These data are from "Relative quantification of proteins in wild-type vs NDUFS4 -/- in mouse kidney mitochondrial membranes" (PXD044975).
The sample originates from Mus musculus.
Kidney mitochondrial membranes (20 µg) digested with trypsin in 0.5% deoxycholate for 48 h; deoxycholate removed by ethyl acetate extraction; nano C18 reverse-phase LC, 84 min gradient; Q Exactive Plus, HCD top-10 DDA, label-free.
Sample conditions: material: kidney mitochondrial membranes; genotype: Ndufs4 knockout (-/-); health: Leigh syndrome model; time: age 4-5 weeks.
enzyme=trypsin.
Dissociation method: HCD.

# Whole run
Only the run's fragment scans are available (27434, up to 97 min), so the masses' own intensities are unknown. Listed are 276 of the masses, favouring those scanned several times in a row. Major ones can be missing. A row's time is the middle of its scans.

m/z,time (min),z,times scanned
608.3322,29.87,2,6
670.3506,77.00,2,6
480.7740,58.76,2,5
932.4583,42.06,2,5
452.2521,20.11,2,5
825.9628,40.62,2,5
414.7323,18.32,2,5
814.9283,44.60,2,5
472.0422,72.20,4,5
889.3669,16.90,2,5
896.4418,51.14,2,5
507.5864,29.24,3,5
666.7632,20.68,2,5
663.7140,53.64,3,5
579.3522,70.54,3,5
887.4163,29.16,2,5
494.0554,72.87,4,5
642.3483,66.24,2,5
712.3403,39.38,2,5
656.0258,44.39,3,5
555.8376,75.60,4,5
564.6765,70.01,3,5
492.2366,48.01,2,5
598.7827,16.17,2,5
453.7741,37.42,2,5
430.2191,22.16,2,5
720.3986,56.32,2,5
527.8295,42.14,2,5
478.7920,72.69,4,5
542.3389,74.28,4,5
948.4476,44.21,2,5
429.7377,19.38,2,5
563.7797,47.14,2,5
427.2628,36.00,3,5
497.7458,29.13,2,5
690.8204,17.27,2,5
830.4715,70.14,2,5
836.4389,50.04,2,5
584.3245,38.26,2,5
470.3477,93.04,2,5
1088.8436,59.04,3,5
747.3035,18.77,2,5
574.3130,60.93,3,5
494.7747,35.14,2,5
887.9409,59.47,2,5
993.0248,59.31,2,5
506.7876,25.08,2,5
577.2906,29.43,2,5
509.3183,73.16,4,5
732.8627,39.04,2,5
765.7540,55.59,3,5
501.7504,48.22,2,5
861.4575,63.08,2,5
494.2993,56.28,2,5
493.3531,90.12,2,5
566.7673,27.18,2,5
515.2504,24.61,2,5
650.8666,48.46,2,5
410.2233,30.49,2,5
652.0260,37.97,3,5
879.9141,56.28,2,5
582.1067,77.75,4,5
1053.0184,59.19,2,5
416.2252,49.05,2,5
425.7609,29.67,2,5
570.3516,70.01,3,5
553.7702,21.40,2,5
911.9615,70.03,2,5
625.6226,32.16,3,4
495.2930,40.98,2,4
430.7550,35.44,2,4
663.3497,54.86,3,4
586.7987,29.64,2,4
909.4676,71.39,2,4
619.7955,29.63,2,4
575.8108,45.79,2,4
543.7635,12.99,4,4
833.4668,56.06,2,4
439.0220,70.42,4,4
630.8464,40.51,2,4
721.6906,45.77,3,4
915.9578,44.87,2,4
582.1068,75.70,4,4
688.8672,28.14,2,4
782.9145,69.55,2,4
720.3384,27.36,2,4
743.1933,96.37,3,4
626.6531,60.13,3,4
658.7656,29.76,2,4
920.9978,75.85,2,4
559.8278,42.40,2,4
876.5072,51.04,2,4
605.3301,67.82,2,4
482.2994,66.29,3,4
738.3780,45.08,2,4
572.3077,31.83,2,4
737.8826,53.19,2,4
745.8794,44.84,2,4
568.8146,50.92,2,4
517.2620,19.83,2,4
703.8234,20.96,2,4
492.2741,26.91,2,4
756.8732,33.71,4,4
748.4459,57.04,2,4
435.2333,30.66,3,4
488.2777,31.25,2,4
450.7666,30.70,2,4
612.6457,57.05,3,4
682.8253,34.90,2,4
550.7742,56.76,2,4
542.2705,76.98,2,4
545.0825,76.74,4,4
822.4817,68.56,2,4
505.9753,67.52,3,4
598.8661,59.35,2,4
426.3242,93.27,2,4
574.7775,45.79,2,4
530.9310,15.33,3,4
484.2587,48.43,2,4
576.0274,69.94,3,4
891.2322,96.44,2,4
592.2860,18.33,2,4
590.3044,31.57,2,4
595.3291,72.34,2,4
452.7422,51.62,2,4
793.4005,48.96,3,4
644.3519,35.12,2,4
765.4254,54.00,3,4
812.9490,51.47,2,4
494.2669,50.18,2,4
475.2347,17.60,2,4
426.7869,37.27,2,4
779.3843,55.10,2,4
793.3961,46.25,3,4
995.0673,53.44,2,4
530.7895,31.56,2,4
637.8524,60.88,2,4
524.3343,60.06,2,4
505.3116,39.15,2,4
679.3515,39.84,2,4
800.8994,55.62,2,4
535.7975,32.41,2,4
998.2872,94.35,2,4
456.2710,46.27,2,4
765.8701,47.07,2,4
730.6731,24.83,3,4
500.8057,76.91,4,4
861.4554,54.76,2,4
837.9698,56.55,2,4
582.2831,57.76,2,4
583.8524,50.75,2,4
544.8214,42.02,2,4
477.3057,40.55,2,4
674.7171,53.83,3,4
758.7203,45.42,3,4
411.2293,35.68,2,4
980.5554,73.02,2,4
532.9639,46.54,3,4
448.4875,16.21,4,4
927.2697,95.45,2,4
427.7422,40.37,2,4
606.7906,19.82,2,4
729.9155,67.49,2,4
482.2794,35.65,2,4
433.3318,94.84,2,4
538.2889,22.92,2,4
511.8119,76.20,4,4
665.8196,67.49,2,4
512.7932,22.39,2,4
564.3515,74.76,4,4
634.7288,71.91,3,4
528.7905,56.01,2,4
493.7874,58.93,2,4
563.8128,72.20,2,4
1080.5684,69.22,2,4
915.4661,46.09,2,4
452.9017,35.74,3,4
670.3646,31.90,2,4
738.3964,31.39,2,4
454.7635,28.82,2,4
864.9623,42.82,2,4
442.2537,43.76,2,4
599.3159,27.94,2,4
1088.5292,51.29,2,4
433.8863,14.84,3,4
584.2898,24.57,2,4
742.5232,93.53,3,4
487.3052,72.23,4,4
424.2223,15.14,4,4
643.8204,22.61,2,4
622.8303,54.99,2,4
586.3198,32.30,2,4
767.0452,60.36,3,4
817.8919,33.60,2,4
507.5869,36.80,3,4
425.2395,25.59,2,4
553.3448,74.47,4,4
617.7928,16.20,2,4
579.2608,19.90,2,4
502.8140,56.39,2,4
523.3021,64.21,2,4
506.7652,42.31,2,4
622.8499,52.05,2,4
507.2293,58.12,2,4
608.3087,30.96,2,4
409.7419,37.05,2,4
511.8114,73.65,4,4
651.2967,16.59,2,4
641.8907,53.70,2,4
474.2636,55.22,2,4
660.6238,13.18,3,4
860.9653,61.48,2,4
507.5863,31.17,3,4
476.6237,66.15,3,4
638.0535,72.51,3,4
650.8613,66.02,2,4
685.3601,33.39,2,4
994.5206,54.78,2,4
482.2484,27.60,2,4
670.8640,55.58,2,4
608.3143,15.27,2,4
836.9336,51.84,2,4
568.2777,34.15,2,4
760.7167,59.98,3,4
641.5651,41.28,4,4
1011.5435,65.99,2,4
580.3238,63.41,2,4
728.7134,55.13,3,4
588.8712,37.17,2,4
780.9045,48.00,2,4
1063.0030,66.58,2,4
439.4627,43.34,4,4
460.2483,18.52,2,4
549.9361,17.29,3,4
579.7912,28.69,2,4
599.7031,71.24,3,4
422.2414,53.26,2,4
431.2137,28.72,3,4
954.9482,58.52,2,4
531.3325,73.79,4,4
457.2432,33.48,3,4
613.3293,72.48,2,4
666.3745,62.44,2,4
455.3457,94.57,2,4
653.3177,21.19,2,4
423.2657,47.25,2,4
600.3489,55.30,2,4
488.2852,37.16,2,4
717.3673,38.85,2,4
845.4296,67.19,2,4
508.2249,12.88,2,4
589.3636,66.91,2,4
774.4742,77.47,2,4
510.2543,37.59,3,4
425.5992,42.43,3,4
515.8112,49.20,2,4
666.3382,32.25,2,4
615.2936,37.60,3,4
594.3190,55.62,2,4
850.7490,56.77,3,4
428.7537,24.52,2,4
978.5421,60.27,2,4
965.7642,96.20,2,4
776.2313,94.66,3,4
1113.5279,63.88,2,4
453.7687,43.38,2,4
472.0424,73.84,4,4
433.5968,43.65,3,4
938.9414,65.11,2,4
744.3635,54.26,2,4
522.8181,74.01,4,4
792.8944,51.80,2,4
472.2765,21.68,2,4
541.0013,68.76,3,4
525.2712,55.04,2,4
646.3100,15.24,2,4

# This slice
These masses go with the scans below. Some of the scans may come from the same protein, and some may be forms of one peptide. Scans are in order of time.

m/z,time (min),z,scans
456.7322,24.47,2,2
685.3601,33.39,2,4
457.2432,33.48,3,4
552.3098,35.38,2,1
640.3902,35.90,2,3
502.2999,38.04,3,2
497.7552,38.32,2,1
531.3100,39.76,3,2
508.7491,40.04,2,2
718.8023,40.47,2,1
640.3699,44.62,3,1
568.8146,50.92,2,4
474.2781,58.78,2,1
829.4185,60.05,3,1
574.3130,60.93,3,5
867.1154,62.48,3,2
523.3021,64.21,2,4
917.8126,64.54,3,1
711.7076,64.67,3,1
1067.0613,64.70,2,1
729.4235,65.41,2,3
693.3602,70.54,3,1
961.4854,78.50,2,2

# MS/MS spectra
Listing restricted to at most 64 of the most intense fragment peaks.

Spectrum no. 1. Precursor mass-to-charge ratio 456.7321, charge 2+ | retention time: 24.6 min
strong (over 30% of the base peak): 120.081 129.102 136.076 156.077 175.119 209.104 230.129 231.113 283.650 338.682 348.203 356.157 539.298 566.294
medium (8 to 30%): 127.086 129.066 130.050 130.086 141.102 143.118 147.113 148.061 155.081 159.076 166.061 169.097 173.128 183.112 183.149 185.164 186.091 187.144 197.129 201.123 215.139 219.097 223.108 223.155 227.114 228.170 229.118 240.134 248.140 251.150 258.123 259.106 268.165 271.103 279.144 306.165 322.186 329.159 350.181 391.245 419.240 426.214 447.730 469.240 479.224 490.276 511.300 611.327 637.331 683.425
Best candidate: QFAPIHAE
Assignment confidence: 0.99
Source protein: ATP synthase F(1) complex catalytic subunit beta, mitochondrial (Atp5f1b, P56480)
Fragment annotation: imm F (120.081), y1-18 (130.050), internal AP-28 (141.102), y1 (148.061), internal AP (169.097), internal HA (209.104), y2 (219.097), internal IH-28 (223.155), a2 (248.140), internal IH (251.150), b2-18 (258.123), b2-17 (259.106), y5^2+ (283.650), internal IHA (322.186), b3-18 (329.159), b6-18^2+ (338.682), internal PIH (348.203), y3 (356.157), internal APIH (419.240), b4-18 (426.214), prec-18^2+ (447.730), y4 (469.240), b5-18 (539.298), y5 (566.294), y6 (637.331)

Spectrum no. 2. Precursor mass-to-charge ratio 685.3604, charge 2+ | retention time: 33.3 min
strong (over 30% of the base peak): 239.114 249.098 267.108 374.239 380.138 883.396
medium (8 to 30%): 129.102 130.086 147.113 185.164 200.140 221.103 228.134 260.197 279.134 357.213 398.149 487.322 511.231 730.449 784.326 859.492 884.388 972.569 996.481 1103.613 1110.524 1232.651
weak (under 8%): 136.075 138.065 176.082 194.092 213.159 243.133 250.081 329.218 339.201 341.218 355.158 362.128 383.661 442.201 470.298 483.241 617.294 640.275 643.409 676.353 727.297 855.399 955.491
Best candidate: HEMIESGVINLK
Assignment confidence: 0.99
Source protein: ATP synthase F(1) complex catalytic subunit beta, mitochondrial (Atp5f1b, P56480)
Fragment annotation: y1-18 (129.102), y1-17 (130.086), y1 (147.113), internal VI-28 (185.164), internal IN-28 (200.140), internal VI (213.159), internal IN (228.134), a2 (239.114), internal IE (243.133), b2-18 (249.098), y2 (260.197), b2 (267.108), internal INL (341.218), y3-17 (357.213), y3 (374.239), b3-18 (380.138), b7-18^2+ (383.661), b3 (398.149), b8^2+ (442.201), y4-17 (470.298), a4 (483.241), y4 (487.322), b4 (511.231), b5 (640.275), y6 (643.409), prec-18^2+ (676.353), b6 (727.297), y7 (730.449), b7 (784.326), a8 (855.399), y8 (859.492), b8 (883.396), y9 (972.569), b9 (996.481), y10 (1103.613), b10 (1110.524), y11 (1232.651)

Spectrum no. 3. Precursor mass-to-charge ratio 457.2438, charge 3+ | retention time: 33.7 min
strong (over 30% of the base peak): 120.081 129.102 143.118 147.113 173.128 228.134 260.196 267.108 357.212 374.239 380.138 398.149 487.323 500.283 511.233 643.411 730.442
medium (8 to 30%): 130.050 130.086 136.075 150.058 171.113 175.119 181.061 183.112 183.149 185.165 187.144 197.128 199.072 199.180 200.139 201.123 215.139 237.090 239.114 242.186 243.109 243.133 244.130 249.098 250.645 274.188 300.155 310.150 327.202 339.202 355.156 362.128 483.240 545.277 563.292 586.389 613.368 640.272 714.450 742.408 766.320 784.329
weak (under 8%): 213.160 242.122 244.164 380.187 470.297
Same neutral mass as scan 2, at another charge and at about the same time. The peaks in common include that scan's b5, b7, y1, y2, y3, y4, y6 and y7.
Best candidate: HEMIESGVINLK
Assignment confidence: 0.99
Source protein: ATP synthase F(1) complex catalytic subunit beta, mitochondrial (Atp5f1b, P56480)
Fragment annotation: y1-18 (129.102), y1-17 (130.086), y1 (147.113), internal VI-28 (185.165), internal IN-28 (200.139), internal VI (213.160), internal IE-28 (215.139), internal IN (228.134), a2 (239.114), y2-18 (242.186), internal IE (243.133), internal SGV (244.130), y4^2+ (244.164), b2-18 (249.098), y2 (260.196), b2 (267.108), internal VIN (327.202), y3-17 (357.212), y3 (374.239), b3-18 (380.138), b3 (398.149), y4-17 (470.297), a4 (483.240), y4 (487.323), b4 (511.233), y5 (586.389), b5 (640.272), y6 (643.411), y7 (730.442), b7-18 (766.320), b7 (784.329)

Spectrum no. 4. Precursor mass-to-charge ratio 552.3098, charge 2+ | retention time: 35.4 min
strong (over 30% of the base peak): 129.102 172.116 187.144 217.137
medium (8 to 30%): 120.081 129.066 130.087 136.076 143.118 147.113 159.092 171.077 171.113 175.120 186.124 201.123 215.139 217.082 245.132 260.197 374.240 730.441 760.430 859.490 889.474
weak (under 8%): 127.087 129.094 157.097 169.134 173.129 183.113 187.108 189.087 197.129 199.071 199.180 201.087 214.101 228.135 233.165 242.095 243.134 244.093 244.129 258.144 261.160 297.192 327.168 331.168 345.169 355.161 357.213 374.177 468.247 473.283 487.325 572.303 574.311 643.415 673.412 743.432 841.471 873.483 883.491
Compared with scan 2, this peptide measures about 266.10 Da lighter. The peaks in common include that scan's y1, y2, y3, y4, y6, y7 and y8. Shifted by that mass: scan 2's b4 to 245.132 (b2 here), b5 to 374.177 (b3 here).
Best candidate: MIESGVINLK
Assignment confidence: 0.99
Source protein: ATP synthase F(1) complex catalytic subunit beta, mitochondrial (Atp5f1b, P56480)
Fragment annotation: y1-18 (129.102), y1-17 (130.087), y1 (147.113), a2 (217.137), internal SGV (244.129), b2 (245.132), y2 (260.197), y3-17 (357.213), b3 (374.177), y3 (374.240), y4 (487.325), y6 (643.415), y7 (730.441), y8 (859.490)

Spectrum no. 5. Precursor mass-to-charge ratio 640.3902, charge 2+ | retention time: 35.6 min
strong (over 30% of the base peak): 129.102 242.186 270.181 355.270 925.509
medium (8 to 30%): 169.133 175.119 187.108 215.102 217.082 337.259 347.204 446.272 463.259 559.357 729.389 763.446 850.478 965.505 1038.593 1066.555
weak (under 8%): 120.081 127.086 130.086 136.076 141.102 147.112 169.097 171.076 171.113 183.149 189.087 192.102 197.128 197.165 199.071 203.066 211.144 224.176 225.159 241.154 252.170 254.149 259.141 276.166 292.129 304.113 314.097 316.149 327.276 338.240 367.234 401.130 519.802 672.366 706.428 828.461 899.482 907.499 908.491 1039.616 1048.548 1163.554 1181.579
Best candidate: IKIPVGPETLGR
Assignment confidence: 0.99
Source protein: ATP synthase F(1) complex catalytic subunit beta, mitochondrial (Atp5f1b, P56480)
Fragment annotation: internal PV-28 (169.133), internal LG (171.113), y1 (175.119), internal IP-28 (183.149), internal PV (197.128), internal IP (211.144), b2-18 (224.176), b2-17 (225.159), b2 (242.186), internal PVG (254.149), a3 (327.276), b3-18 (337.259), b3-17 (338.240), b3 (355.270), internal IPVG (367.234), y4 (446.272), y9^2+ (463.259), y10^2+ (519.802), y6 (672.366), y7 (729.389), y8 (828.461), y9-18 (907.499), y9-17 (908.491), y9 (925.509), y10 (1038.593)

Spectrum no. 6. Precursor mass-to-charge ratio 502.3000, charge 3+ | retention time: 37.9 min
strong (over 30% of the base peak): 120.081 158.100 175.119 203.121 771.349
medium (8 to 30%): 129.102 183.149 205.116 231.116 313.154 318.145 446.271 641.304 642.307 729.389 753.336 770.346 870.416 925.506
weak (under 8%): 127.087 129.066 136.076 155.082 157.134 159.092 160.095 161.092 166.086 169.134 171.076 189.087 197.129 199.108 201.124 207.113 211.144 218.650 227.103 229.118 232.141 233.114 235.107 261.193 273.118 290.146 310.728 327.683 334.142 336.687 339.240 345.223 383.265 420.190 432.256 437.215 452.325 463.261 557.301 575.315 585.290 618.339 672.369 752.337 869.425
Against scan 5, the neutral mass is about 225.11 Da heavier. Shared peaks include that scan's y1, y4, y6, y7, y9 and y9^2+.
Best candidate: GAPIKIPVGPETLGR
Assignment confidence: 0.99
Source protein: ATP synthase F(1) complex catalytic subunit beta, mitochondrial (Atp5f1b, P56480)
Fragment annotation: b2 (129.066), y1 (175.119), y2 (232.141), y6-18^2+ (327.683), y6^2+ (336.687), y3 (345.223), y4 (446.271), y9^2+ (463.261), y5-18 (557.301), y5 (575.315), y6 (672.369), y7 (729.389), y9 (925.506)

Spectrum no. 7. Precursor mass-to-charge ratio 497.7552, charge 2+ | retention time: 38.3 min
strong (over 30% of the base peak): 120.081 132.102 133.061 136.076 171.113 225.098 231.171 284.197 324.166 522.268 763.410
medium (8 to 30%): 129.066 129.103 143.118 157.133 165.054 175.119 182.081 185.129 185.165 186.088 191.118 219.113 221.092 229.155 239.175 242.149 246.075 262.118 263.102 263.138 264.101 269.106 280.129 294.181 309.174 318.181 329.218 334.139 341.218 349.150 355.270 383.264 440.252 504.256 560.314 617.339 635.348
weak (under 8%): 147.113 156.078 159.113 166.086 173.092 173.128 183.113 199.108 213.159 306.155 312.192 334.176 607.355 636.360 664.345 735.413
Best candidate: VALVYGQMN
Assignment confidence: 0.98
Source protein: ATP synthase F(1) complex catalytic subunit beta, mitochondrial (Atp5f1b, P56480)
Fragment annotation: y1 (133.061), imm Y (136.076), a2 (143.118), b2 (171.113), y2 (264.101), b3 (284.197), internal YGQ (349.150), a4 (355.270), b4 (383.264)

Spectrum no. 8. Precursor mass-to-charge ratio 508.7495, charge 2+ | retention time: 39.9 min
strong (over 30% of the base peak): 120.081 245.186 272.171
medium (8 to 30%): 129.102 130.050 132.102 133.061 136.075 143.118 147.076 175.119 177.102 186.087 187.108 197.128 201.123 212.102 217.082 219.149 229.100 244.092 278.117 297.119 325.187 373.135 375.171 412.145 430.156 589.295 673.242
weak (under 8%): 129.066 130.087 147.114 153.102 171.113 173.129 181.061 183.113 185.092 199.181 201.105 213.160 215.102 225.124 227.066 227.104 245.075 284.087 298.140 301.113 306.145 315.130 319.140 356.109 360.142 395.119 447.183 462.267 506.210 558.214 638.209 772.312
Best candidate: DQEGQDVLL
Assignment confidence: 0.99
Source protein: ATP synthase F(1) complex catalytic subunit beta, mitochondrial (Atp5f1b, P56480)
Fragment annotation: y1 (132.102), b2-17 (227.066), b2 (244.092), y2 (245.186), internal QEG-18 (297.119), internal GQD (301.113), internal QEG (315.130), b3-17 (356.109), b3 (373.135), b4-18 (412.145), b4 (430.156), b5 (558.214), b6 (673.242), b7 (772.312)

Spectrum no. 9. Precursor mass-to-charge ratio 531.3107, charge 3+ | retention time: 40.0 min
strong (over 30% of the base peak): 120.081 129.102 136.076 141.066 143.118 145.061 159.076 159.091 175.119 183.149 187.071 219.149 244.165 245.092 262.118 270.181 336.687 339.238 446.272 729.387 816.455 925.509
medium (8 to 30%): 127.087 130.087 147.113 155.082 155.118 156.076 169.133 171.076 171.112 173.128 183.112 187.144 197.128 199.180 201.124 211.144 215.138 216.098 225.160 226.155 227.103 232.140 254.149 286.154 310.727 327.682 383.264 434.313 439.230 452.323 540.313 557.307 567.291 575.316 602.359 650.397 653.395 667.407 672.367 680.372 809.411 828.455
Against scan 6, this peptide measures about 87.03 Da heavier. The peaks in common include scan 6's y1, y2, y4, y5, y6, y6^2+, y7 and y9. Shifted by that mass: that scan's b2 to 216.098 (b3 here).
Best candidate: SGAPIKIPVGPETLGR
Assignment confidence: 0.99
Source protein: ATP synthase F(1) complex catalytic subunit beta, mitochondrial (Atp5f1b, P56480)
Fragment annotation: b2 (145.061), y1 (175.119), b3 (216.098), y2 (232.140), internal PVG (254.149), y6-18^2+ (327.682), y6^2+ (336.687), internal PIK (339.238), y4 (446.272), internal PIKI (452.323), y5-18 (557.307), y5 (575.316), b7 (667.407), y6 (672.367), y7 (729.387), y8 (828.455), y9 (925.509)

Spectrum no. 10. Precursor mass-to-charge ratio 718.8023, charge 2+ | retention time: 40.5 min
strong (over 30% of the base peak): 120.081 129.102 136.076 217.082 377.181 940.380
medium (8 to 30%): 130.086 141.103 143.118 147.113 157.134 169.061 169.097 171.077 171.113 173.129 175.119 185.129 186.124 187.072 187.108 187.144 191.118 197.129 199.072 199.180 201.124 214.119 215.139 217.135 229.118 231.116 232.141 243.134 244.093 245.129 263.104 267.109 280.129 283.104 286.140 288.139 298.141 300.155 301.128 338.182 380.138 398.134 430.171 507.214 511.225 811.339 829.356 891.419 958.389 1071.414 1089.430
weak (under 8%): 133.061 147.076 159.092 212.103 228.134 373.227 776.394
Best candidate: EGNDLYHEMIES
Assignment confidence: 0.75
Could also be: another sequence or form 0.25
Source protein: ATP synthase F(1) complex catalytic subunit beta, mitochondrial (Atp5f1b, P56480), if the peptide is right
Fragment annotation: imm Y (136.076), b2-18 (169.061), b2 (187.072), y2-18 (217.082), b3-18 (283.104), b4-18 (398.134), internal YHE (430.171), b5-18 (511.225), b7-18 (811.339), b7 (829.356), b8-18 (940.380), b8 (958.389), b9-18 (1071.414), b9 (1089.430)

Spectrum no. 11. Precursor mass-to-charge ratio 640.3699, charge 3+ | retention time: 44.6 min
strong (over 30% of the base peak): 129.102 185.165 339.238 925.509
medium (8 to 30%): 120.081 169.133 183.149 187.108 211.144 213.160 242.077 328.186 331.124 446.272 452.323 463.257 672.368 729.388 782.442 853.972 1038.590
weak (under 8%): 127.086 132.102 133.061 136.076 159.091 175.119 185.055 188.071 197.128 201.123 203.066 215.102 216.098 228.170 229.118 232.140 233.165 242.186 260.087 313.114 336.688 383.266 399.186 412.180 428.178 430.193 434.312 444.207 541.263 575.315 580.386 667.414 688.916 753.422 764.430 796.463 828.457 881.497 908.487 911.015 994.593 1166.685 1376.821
Relative to scan 9, the neutral mass is about 327.18 Da heavier. The peaks in common include scan 9's y2, y4, y5, y6, y6^2+, y7, y8 and y9. Shifted by that mass: that scan's b7 to 994.593 (b10 here).
Best candidate: VLDSGAPIKIPVGPETLGR
Assignment confidence: 0.99
Source protein: ATP synthase F(1) complex catalytic subunit beta, mitochondrial (Atp5f1b, P56480)
Fragment annotation: internal PV-28 (169.133), y1 (175.119), internal PI-28 (183.149), internal DS-18 (185.055), a2 (185.165), internal PV (197.128), internal LD-28 (201.123), internal DS (203.066), internal PI (211.144), b2 (213.160), internal SGA (216.098), internal LD (229.118), y2 (232.140), internal DSG-18 (242.077), internal IK (242.186), internal DSG (260.087), b3 (328.186), internal DSGA (331.124), y6^2+ (336.688), internal PIK (339.238), y4 (446.272), internal PIKI (452.323), y9^2+ (463.257), y5 (575.315), y6 (672.368), y13^2+ (688.916), y7 (729.388), y16^2+ (796.463), y8 (828.457), y17^2+ (853.972), y9-17 (908.487), y9 (925.509), b10 (994.593), y10 (1038.590), y11 (1166.685), y13 (1376.821)

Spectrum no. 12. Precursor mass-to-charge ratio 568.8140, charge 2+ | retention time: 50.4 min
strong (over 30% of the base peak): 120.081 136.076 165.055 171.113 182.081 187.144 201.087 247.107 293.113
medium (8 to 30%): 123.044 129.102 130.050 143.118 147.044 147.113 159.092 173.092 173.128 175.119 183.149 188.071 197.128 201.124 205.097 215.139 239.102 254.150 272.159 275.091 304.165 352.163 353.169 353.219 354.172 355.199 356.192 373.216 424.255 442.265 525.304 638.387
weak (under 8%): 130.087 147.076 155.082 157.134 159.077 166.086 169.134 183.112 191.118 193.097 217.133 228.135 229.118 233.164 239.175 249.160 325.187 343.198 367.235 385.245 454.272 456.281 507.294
Best candidate: VALTGLTVAEY
Assignment confidence: 0.80
Could also be: another sequence or form 0.20
Source protein: ATP synthase F(1) complex catalytic subunit beta, mitochondrial (Atp5f1b, P56480), if the peptide is right
Fragment annotation: imm Y (136.076), a2 (143.118), b2 (171.113), y1 (182.081), internal LTG-18 (254.150), internal LTG (272.159), y2-18 (293.113), internal ALTG (343.198), b4-18 (367.235), b4 (385.245), b5-18 (424.255), b5 (442.265), b7-18 (638.387)

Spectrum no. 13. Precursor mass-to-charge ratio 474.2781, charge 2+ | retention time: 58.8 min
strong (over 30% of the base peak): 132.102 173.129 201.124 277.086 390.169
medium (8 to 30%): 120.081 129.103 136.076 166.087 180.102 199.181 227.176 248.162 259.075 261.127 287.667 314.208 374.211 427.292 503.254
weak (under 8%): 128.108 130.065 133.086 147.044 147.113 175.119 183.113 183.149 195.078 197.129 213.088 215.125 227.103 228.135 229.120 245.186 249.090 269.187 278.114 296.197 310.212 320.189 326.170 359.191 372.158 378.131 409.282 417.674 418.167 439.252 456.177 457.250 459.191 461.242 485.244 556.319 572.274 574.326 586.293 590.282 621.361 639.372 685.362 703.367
Best candidate: TVLIM[Oxidation]ELI
Assignment confidence: 0.99
Source protein: ATP synthase F(1) complex catalytic subunit beta, mitochondrial (Atp5f1b, P56480)
Fragment annotation: y1 (132.102), a2 (173.129), b2-18 (183.113), b2 (201.124), y2-18 (227.176), y2 (245.186), internal M[Oxidation]E-28 (249.090), internal M[Oxidation]E-18 (259.075), internal IM[Oxidation] (261.127), internal M[Oxidation]E (277.086), b3-18 (296.197), b3 (314.208), internal IM[Oxidation]E-18 (372.158), internal LIM[Oxidation] (374.211), internal IM[Oxidation]E (390.169), b4-18 (409.282), b4 (427.292), y4-18 (503.254), b5-18 (556.319), b5 (574.326), b6-64 (639.372), b6-18 (685.362), b6 (703.367)

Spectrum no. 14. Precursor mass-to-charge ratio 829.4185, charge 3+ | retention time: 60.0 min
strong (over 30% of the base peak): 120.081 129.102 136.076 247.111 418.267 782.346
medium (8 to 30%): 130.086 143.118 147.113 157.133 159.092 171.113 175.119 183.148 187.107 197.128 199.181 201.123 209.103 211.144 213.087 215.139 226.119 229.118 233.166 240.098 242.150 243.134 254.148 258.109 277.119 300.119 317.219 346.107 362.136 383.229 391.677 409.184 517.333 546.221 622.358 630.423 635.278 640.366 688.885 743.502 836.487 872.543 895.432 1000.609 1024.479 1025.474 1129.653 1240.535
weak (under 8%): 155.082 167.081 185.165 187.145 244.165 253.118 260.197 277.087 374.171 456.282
Best candidate: HAEAPEFIEM[Oxidation]SVEQEILVTGIK
Assignment confidence: 0.99
Source protein: ATP synthase F(1) complex catalytic subunit beta, mitochondrial (Atp5f1b, P56480)
Fragment annotation: imm F (120.081), y1-18 (129.102), y1-17 (130.086), internal GI-28 (143.118), y1 (147.113), internal GI (171.113), internal SV (187.107), y4-17^2+ (201.123), b2 (209.103), internal IE-28 (215.139), internal VE (229.118), internal EQ-18 (240.098), internal IE (243.134), internal EQ (258.109), y2 (260.197), internal EM[Oxidation] (277.087), internal EF (277.119), y3 (317.219), internal PEF (374.171), b7^2+ (391.677), b4 (409.184), y4 (418.267), y5 (517.333), y6 (630.423), b6 (635.278), y7 (743.502), b7 (782.346), y8 (872.543), b8 (895.432), y9 (1000.609), b9 (1024.479), y10 (1129.653), b11-18 (1240.535)

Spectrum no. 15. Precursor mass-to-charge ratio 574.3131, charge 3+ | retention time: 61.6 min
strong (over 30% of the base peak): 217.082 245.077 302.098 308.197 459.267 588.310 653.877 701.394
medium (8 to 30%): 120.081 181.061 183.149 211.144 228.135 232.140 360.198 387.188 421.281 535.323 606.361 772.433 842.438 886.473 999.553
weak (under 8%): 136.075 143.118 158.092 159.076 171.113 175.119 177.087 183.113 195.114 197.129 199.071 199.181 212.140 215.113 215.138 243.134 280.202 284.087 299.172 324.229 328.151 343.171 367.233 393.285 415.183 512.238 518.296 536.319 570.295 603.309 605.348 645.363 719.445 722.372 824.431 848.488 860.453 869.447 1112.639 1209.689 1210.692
Best candidate: DEGLPPILNALEVQGR
Assignment confidence: 0.99
Source protein: ATP synthase F(1) complex catalytic subunit beta, mitochondrial (Atp5f1b, P56480)
Fragment annotation: internal GL-28 (143.118), y1-17 (158.092), internal GL (171.113), y1 (175.119), internal LP-28 (183.149), internal PP (195.114), internal LP (211.144), y2-17 (215.113), internal LE-28 (215.138), a2 (217.082), internal LN (228.135), y2 (232.140), internal LE (243.134), b2 (245.077), b3-18 (284.087), internal LNA (299.172), b3 (302.098), internal LPP (308.197), internal PIL (324.229), y3-17 (343.171), y3 (360.198), a4 (387.188), b4 (415.183), internal LPPI (421.281), y4 (459.267), b5 (512.238), internal PPILN (535.323), y5-18 (570.295), y5 (588.310), y11^2+ (605.348), internal PPILNA (606.361), y12-17^2+ (645.363), y12^2+ (653.877), y6 (701.394), b7 (722.372), y7 (772.433), y8-17 (869.447), y8 (886.473), y9 (999.553), y10 (1112.639), y11 (1209.689), y11 13C (1210.692)

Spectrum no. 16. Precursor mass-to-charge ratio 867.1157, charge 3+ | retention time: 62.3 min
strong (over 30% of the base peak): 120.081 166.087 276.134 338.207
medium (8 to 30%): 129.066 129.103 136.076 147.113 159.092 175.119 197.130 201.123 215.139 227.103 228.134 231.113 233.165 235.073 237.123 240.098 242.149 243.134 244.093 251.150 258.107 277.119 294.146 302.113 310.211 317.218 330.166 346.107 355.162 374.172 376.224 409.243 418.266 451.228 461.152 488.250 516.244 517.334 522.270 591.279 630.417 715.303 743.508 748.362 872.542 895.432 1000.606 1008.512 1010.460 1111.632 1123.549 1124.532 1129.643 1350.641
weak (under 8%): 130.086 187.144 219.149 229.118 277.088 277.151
Compared with scan 14, the neutral mass is about 113.09 Da heavier. Recurring here: that scan's y3, y4, y5, y6, y7, y8, y9 and y10. Shifted by that mass: scan 14's b4 to 522.270 (b5 here), b6 to 748.362 (b7 here), b7 to 895.432 (b8 here), b8 to 1008.512 (b9 here).
Best candidate: IHAEAPEFIEM[Oxidation]SVEQEILVTGIK
Assignment confidence: 0.99
Source protein: ATP synthase F(1) complex catalytic subunit beta, mitochondrial (Atp5f1b, P56480)
Fragment annotation: imm F (120.081), y1-18 (129.103), y1-17 (130.086), y1 (147.113), y4-17^2+ (201.123), b2 (251.150), y3 (317.218), internal PEF (374.172), y4 (418.266), b4 (451.228), y5 (517.334), b5 (522.270), y6 (630.417), y7 (743.508), b7 (748.362), y8 (872.542), b8 (895.432), y9 (1000.606), b9 (1008.512), y10-18 (1111.632), y10 (1129.643)

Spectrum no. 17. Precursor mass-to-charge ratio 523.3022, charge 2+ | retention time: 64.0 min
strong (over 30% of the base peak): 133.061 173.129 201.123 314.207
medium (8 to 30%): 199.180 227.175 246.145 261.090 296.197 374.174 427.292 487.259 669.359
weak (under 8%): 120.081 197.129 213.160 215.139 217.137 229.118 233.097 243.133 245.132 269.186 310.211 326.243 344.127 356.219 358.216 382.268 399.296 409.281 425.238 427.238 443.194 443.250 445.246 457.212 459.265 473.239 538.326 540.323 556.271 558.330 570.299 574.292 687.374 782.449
Compared with scan 13, the neutral mass is about 98.05 Da heavier. Shared peaks include scan 13's b2, b3 and b4.
Best candidate: TVLIMELIN
Assignment confidence: 0.99
Source protein: ATP synthase F(1) complex catalytic subunit beta, mitochondrial (Atp5f1b, P56480)
Fragment annotation: y1 (133.061), a2 (173.129), internal LI-28 (199.180), b2 (201.123), internal VL (213.160), internal EL-28 (215.139), internal IM-28 (217.137), internal LI (227.175), y2-17 (229.118), internal ME-28 (233.097), internal EL (243.133), internal IM (245.132), y2 (246.145), internal ME (261.090), b3-18 (296.197), b3 (314.207), internal VLI (326.243), internal ELI (356.219), internal LIM (358.216), internal IME (374.174), a4 (399.296), b4-18 (409.281), b4 (427.292), internal LIME (487.259), b5-18 (540.323), b5 (558.330), b6-18 (669.359), b6 (687.374), b7-18 (782.449)

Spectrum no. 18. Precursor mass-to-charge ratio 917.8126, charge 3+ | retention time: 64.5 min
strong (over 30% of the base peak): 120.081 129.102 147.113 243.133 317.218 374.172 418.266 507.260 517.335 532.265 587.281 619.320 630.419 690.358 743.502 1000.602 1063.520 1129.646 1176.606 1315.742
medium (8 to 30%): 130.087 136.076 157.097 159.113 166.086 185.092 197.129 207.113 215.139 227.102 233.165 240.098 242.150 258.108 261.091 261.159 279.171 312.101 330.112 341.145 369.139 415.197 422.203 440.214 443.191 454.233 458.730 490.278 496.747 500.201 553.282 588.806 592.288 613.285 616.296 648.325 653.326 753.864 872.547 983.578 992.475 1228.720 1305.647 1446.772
Against scan 16, this peptide measures about 152.09 Da heavier. Recurring here: scan 16's y3, y4, y5, y6, y7, y8, y9 and y10.
Best candidate: APIHAEAPEFIEMSVEQEILVTGIK
Assignment confidence: 0.99
Source protein: ATP synthase F(1) complex catalytic subunit beta, mitochondrial (Atp5f1b, P56480)
Fragment annotation: imm F (120.081), y1-18 (129.102), y1-17 (130.087), y1 (147.113), y3^2+ (159.113), internal IE-28 (215.139), internal PE (227.102), internal FI-28 (233.165), internal EQ-18 (240.098), internal IE (243.133), internal EQ (258.108), internal EM (261.091), internal FI (261.159), y3 (317.218), internal PEF (374.172), y4 (418.266), b9^2+ (458.730), b5 (490.278), y5 (517.335), b10^2+ (532.265), b11^2+ (588.806), internal PEFIE (616.296), b6 (619.320), y6 (630.419), b12^2+ (653.326), b7 (690.358), y7 (743.502), y8 (872.547), y9-17 (983.578), y9 (1000.602), b10 (1063.520), y10 (1129.646), b11 (1176.606), y11 (1228.720), b12 (1305.647), y12 (1315.742)

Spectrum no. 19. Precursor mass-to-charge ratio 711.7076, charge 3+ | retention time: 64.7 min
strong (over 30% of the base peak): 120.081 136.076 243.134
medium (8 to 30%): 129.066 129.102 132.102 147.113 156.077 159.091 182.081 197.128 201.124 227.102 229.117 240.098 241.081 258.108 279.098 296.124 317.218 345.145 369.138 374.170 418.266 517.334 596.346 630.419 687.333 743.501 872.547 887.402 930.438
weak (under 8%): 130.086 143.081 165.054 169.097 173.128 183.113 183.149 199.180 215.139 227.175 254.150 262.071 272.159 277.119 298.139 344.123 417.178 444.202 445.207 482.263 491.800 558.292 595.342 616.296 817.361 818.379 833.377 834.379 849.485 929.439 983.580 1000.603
Against scan 18, the neutral mass is about 618.32 Da lighter. Recurring here: that scan's y1, y3, y4, y5, y6, y7, y8 and y9. Shifted by that mass: that scan's b10 to 445.207 (b4 here), b11 to 558.292 (b5 here), b12 to 687.333 (b6 here).
Best candidate: APEFIEMSVEQEILVTGIK
Assignment confidence: 0.99
Source protein: ATP synthase F(1) complex catalytic subunit beta, mitochondrial (Atp5f1b, P56480)
Fragment annotation: imm F (120.081), y1-18 (129.102), y1-17 (130.086), y1 (147.113), b2 (169.097), y4-17^2+ (201.124), internal TGI-18 (254.150), internal TGI (272.159), b3 (298.139), y3 (317.218), internal PEF (374.170), y4 (418.266), b4 (445.207), y9-18^2+ (491.800), y5 (517.334), b5 (558.292), internal PEFIE (616.296), y6 (630.419), b6 (687.333), y7 (743.501), b7 (818.379), y8 (872.547), b8-18 (887.402), y9-17 (983.580), y9 (1000.603)

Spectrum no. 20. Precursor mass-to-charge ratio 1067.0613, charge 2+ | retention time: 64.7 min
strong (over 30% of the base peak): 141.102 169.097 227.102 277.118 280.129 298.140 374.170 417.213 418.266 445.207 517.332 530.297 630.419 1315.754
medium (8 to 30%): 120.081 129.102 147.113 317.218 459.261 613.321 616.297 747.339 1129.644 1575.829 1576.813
The same neutral mass as scan 19, in a different charge state and at about the same time. The peaks in common include that scan's b2, b3, b4, y1, y3, y4, y5 and y6.
Best candidate: APEFIEMSVEQEILVTGIK
Assignment confidence: 0.99
Source protein: ATP synthase F(1) complex catalytic subunit beta, mitochondrial (Atp5f1b, P56480)
Fragment annotation: imm F (120.081), y1-18 (129.102), a2 (141.102), y1 (147.113), b2 (169.097), internal PE (227.102), internal EF (277.118), b3-18 (280.129), b3 (298.140), y3 (317.218), internal PEF (374.170), a4 (417.213), y4 (418.266), b4 (445.207), y5 (517.332), internal PEFIE (616.297), y6 (630.419), internal PEFIEM (747.339), y10 (1129.644), y12 (1315.754), y14 (1575.829)

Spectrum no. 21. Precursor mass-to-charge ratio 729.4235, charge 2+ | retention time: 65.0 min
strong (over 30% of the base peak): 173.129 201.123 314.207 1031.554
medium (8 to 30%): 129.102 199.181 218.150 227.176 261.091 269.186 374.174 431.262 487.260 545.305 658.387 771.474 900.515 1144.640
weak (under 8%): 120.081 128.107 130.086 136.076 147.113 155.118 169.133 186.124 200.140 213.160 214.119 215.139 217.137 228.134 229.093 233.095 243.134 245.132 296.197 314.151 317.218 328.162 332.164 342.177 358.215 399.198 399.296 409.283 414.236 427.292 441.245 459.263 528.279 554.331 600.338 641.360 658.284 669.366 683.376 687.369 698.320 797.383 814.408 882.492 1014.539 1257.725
Against scan 17, the neutral mass is about 412.24 Da heavier. Shared peaks include that scan's b2, b3, b4 and b6. Moved by the same mass: scan 17's y1 to 545.305 (y5 here), y2 to 658.387 (y6 here).
Best candidate: TVLIMELINNVAK
Assignment confidence: 0.99
Source protein: ATP synthase F(1) complex catalytic subunit beta, mitochondrial (Atp5f1b, P56480)
Fragment annotation: y1-18 (129.102), y1-17 (130.086), y1 (147.113), a2 (173.129), internal NV-28 (186.124), internal LI-28 (199.181), y2-18 (200.140), b2 (201.123), internal VL (213.160), internal NV (214.119), internal EL-28 (215.139), internal IM-28 (217.137), y2 (218.150), internal LI (227.176), internal IN (228.134), internal NN (229.093), internal ME-28 (233.095), internal EL (243.134), internal IM (245.132), internal ME (261.091), b3-18 (296.197), b3 (314.207), y3 (317.218), internal NNV (328.162), internal INN (342.177), internal LIM (358.215), internal IME (374.174), internal NNVA (399.198), a4 (399.296), b4-18 (409.283), y4-17 (414.236), b4 (427.292), y4 (431.262), internal INNV (441.245), internal LIME (487.260), y5-17 (528.279), y5 (545.305), y6-17 (641.360), y6 (658.387), b6-18 (669.366), b6 (687.369), y7 (771.474), y8 (900.515), y9 (1031.554), y10 (1144.640), y11 (1257.725)

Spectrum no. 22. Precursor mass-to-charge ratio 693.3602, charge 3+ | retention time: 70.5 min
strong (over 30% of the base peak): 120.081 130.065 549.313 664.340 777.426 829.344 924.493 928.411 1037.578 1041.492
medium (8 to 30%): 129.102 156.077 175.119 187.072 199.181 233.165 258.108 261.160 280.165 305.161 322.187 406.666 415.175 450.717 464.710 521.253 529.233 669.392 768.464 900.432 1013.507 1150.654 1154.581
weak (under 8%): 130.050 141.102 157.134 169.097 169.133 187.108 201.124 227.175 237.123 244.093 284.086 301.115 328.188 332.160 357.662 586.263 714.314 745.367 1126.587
Best candidate: RDQEGQDVLLFIDNIFR
Assignment confidence: 0.99
Source protein: ATP synthase F(1) complex catalytic subunit beta, mitochondrial (Atp5f1b, P56480)
Fragment annotation: imm F (120.081), y1 (175.119), internal EG (187.072), internal LL-28 (199.181), internal LL (227.175), internal LF-28 (233.165), internal DQ (244.093), internal QE (258.108), internal LF (261.160), internal GQD (301.115), y2-17 (305.161), y2 (322.187), internal DVL (328.188), b6^2+ (357.662), b7-17^2+ (406.666), b7^2+ (415.175), b8^2+ (464.710), b9^2+ (521.253), b4 (529.233), y4 (549.313), b5 (586.263), y5 (664.340), b6 (714.314), y6 (777.426), b7 (829.344), y7 (924.493), b8 (928.411), a9 (1013.507), y8 (1037.578), b9 (1041.492), a10 (1126.587), y9 (1150.654), b10 (1154.581)

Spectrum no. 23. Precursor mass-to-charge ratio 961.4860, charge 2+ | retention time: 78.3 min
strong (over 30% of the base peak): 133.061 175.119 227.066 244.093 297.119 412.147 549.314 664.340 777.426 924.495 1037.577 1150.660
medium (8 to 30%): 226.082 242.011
Against scan 22, this peptide measures about 156.10 Da lighter. The peaks in common include scan 22's y1, y4, y5, y6, y7, y8 and y9.
Best candidate: DQEGQDVLLFIDNIFR
Assignment confidence: 0.99
Source protein: ATP synthase F(1) complex catalytic subunit beta, mitochondrial (Atp5f1b, P56480)
Fragment annotation: y1 (175.119), b2-18 (226.082), b2-17 (227.066), b2 (244.093), b4-18 (412.147), y4 (549.314), y5 (664.340), y6 (777.426), y7 (924.495), y8 (1037.577), y9 (1150.660)

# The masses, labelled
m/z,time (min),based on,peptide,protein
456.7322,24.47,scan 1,QFAPIHAE,Atp5f1b
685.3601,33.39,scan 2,HEMIESGVINLK,Atp5f1b
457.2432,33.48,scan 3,HEMIESGVINLK,Atp5f1b
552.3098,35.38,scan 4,MIESGVINLK,Atp5f1b
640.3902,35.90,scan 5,IKIPVGPETLGR,Atp5f1b
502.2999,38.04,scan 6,GAPIKIPVGPETLGR,Atp5f1b
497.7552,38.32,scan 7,VALVYGQMN,Atp5f1b
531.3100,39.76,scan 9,SGAPIKIPVGPETLGR,Atp5f1b
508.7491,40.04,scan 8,DQEGQDVLL,Atp5f1b
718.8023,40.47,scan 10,EGNDLYHEMIES (uncertain),"Atp5f1b, if the peptide is right"
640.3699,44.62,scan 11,VLDSGAPIKIPVGPETLGR,Atp5f1b
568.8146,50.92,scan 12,VALTGLTVAEY (uncertain),"Atp5f1b, if the peptide is right"
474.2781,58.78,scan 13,TVLIM[Oxidation]ELI,Atp5f1b
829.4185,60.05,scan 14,HAEAPEFIEM[Oxidation]SVEQEILVTGIK,Atp5f1b
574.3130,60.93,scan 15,DEGLPPILNALEVQGR,Atp5f1b
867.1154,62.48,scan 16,IHAEAPEFIEM[Oxidation]SVEQEILVTGIK,Atp5f1b
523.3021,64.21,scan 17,TVLIMELIN,Atp5f1b
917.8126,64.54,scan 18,APIHAEAPEFIEMSVEQEILVTGIK,Atp5f1b
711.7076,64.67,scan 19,APEFIEMSVEQEILVTGIK,Atp5f1b
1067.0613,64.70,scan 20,APEFIEMSVEQEILVTGIK,Atp5f1b
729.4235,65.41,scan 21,TVLIMELINNVAK,Atp5f1b
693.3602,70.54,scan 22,RDQEGQDVLLFIDNIFR,Atp5f1b
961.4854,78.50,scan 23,DQEGQDVLLFIDNIFR,Atp5f1b

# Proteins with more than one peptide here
- Scans 1, 2, 3, 4, 5, 6, 7, 8, 9, 11, 13, 14, 15, 16, 17, 18, 19, 20, 21, 22 and 23: 19 peptides of ATP synthase F(1) complex catalytic subunit beta, mitochondrial (Atp5f1b, P56480). These scans cover residues 76-91, 125-143, 162-188, 213-225, 248-259, 265-273 and 294-310 of its 529 residues. Scans 10 and 12 may belong here too.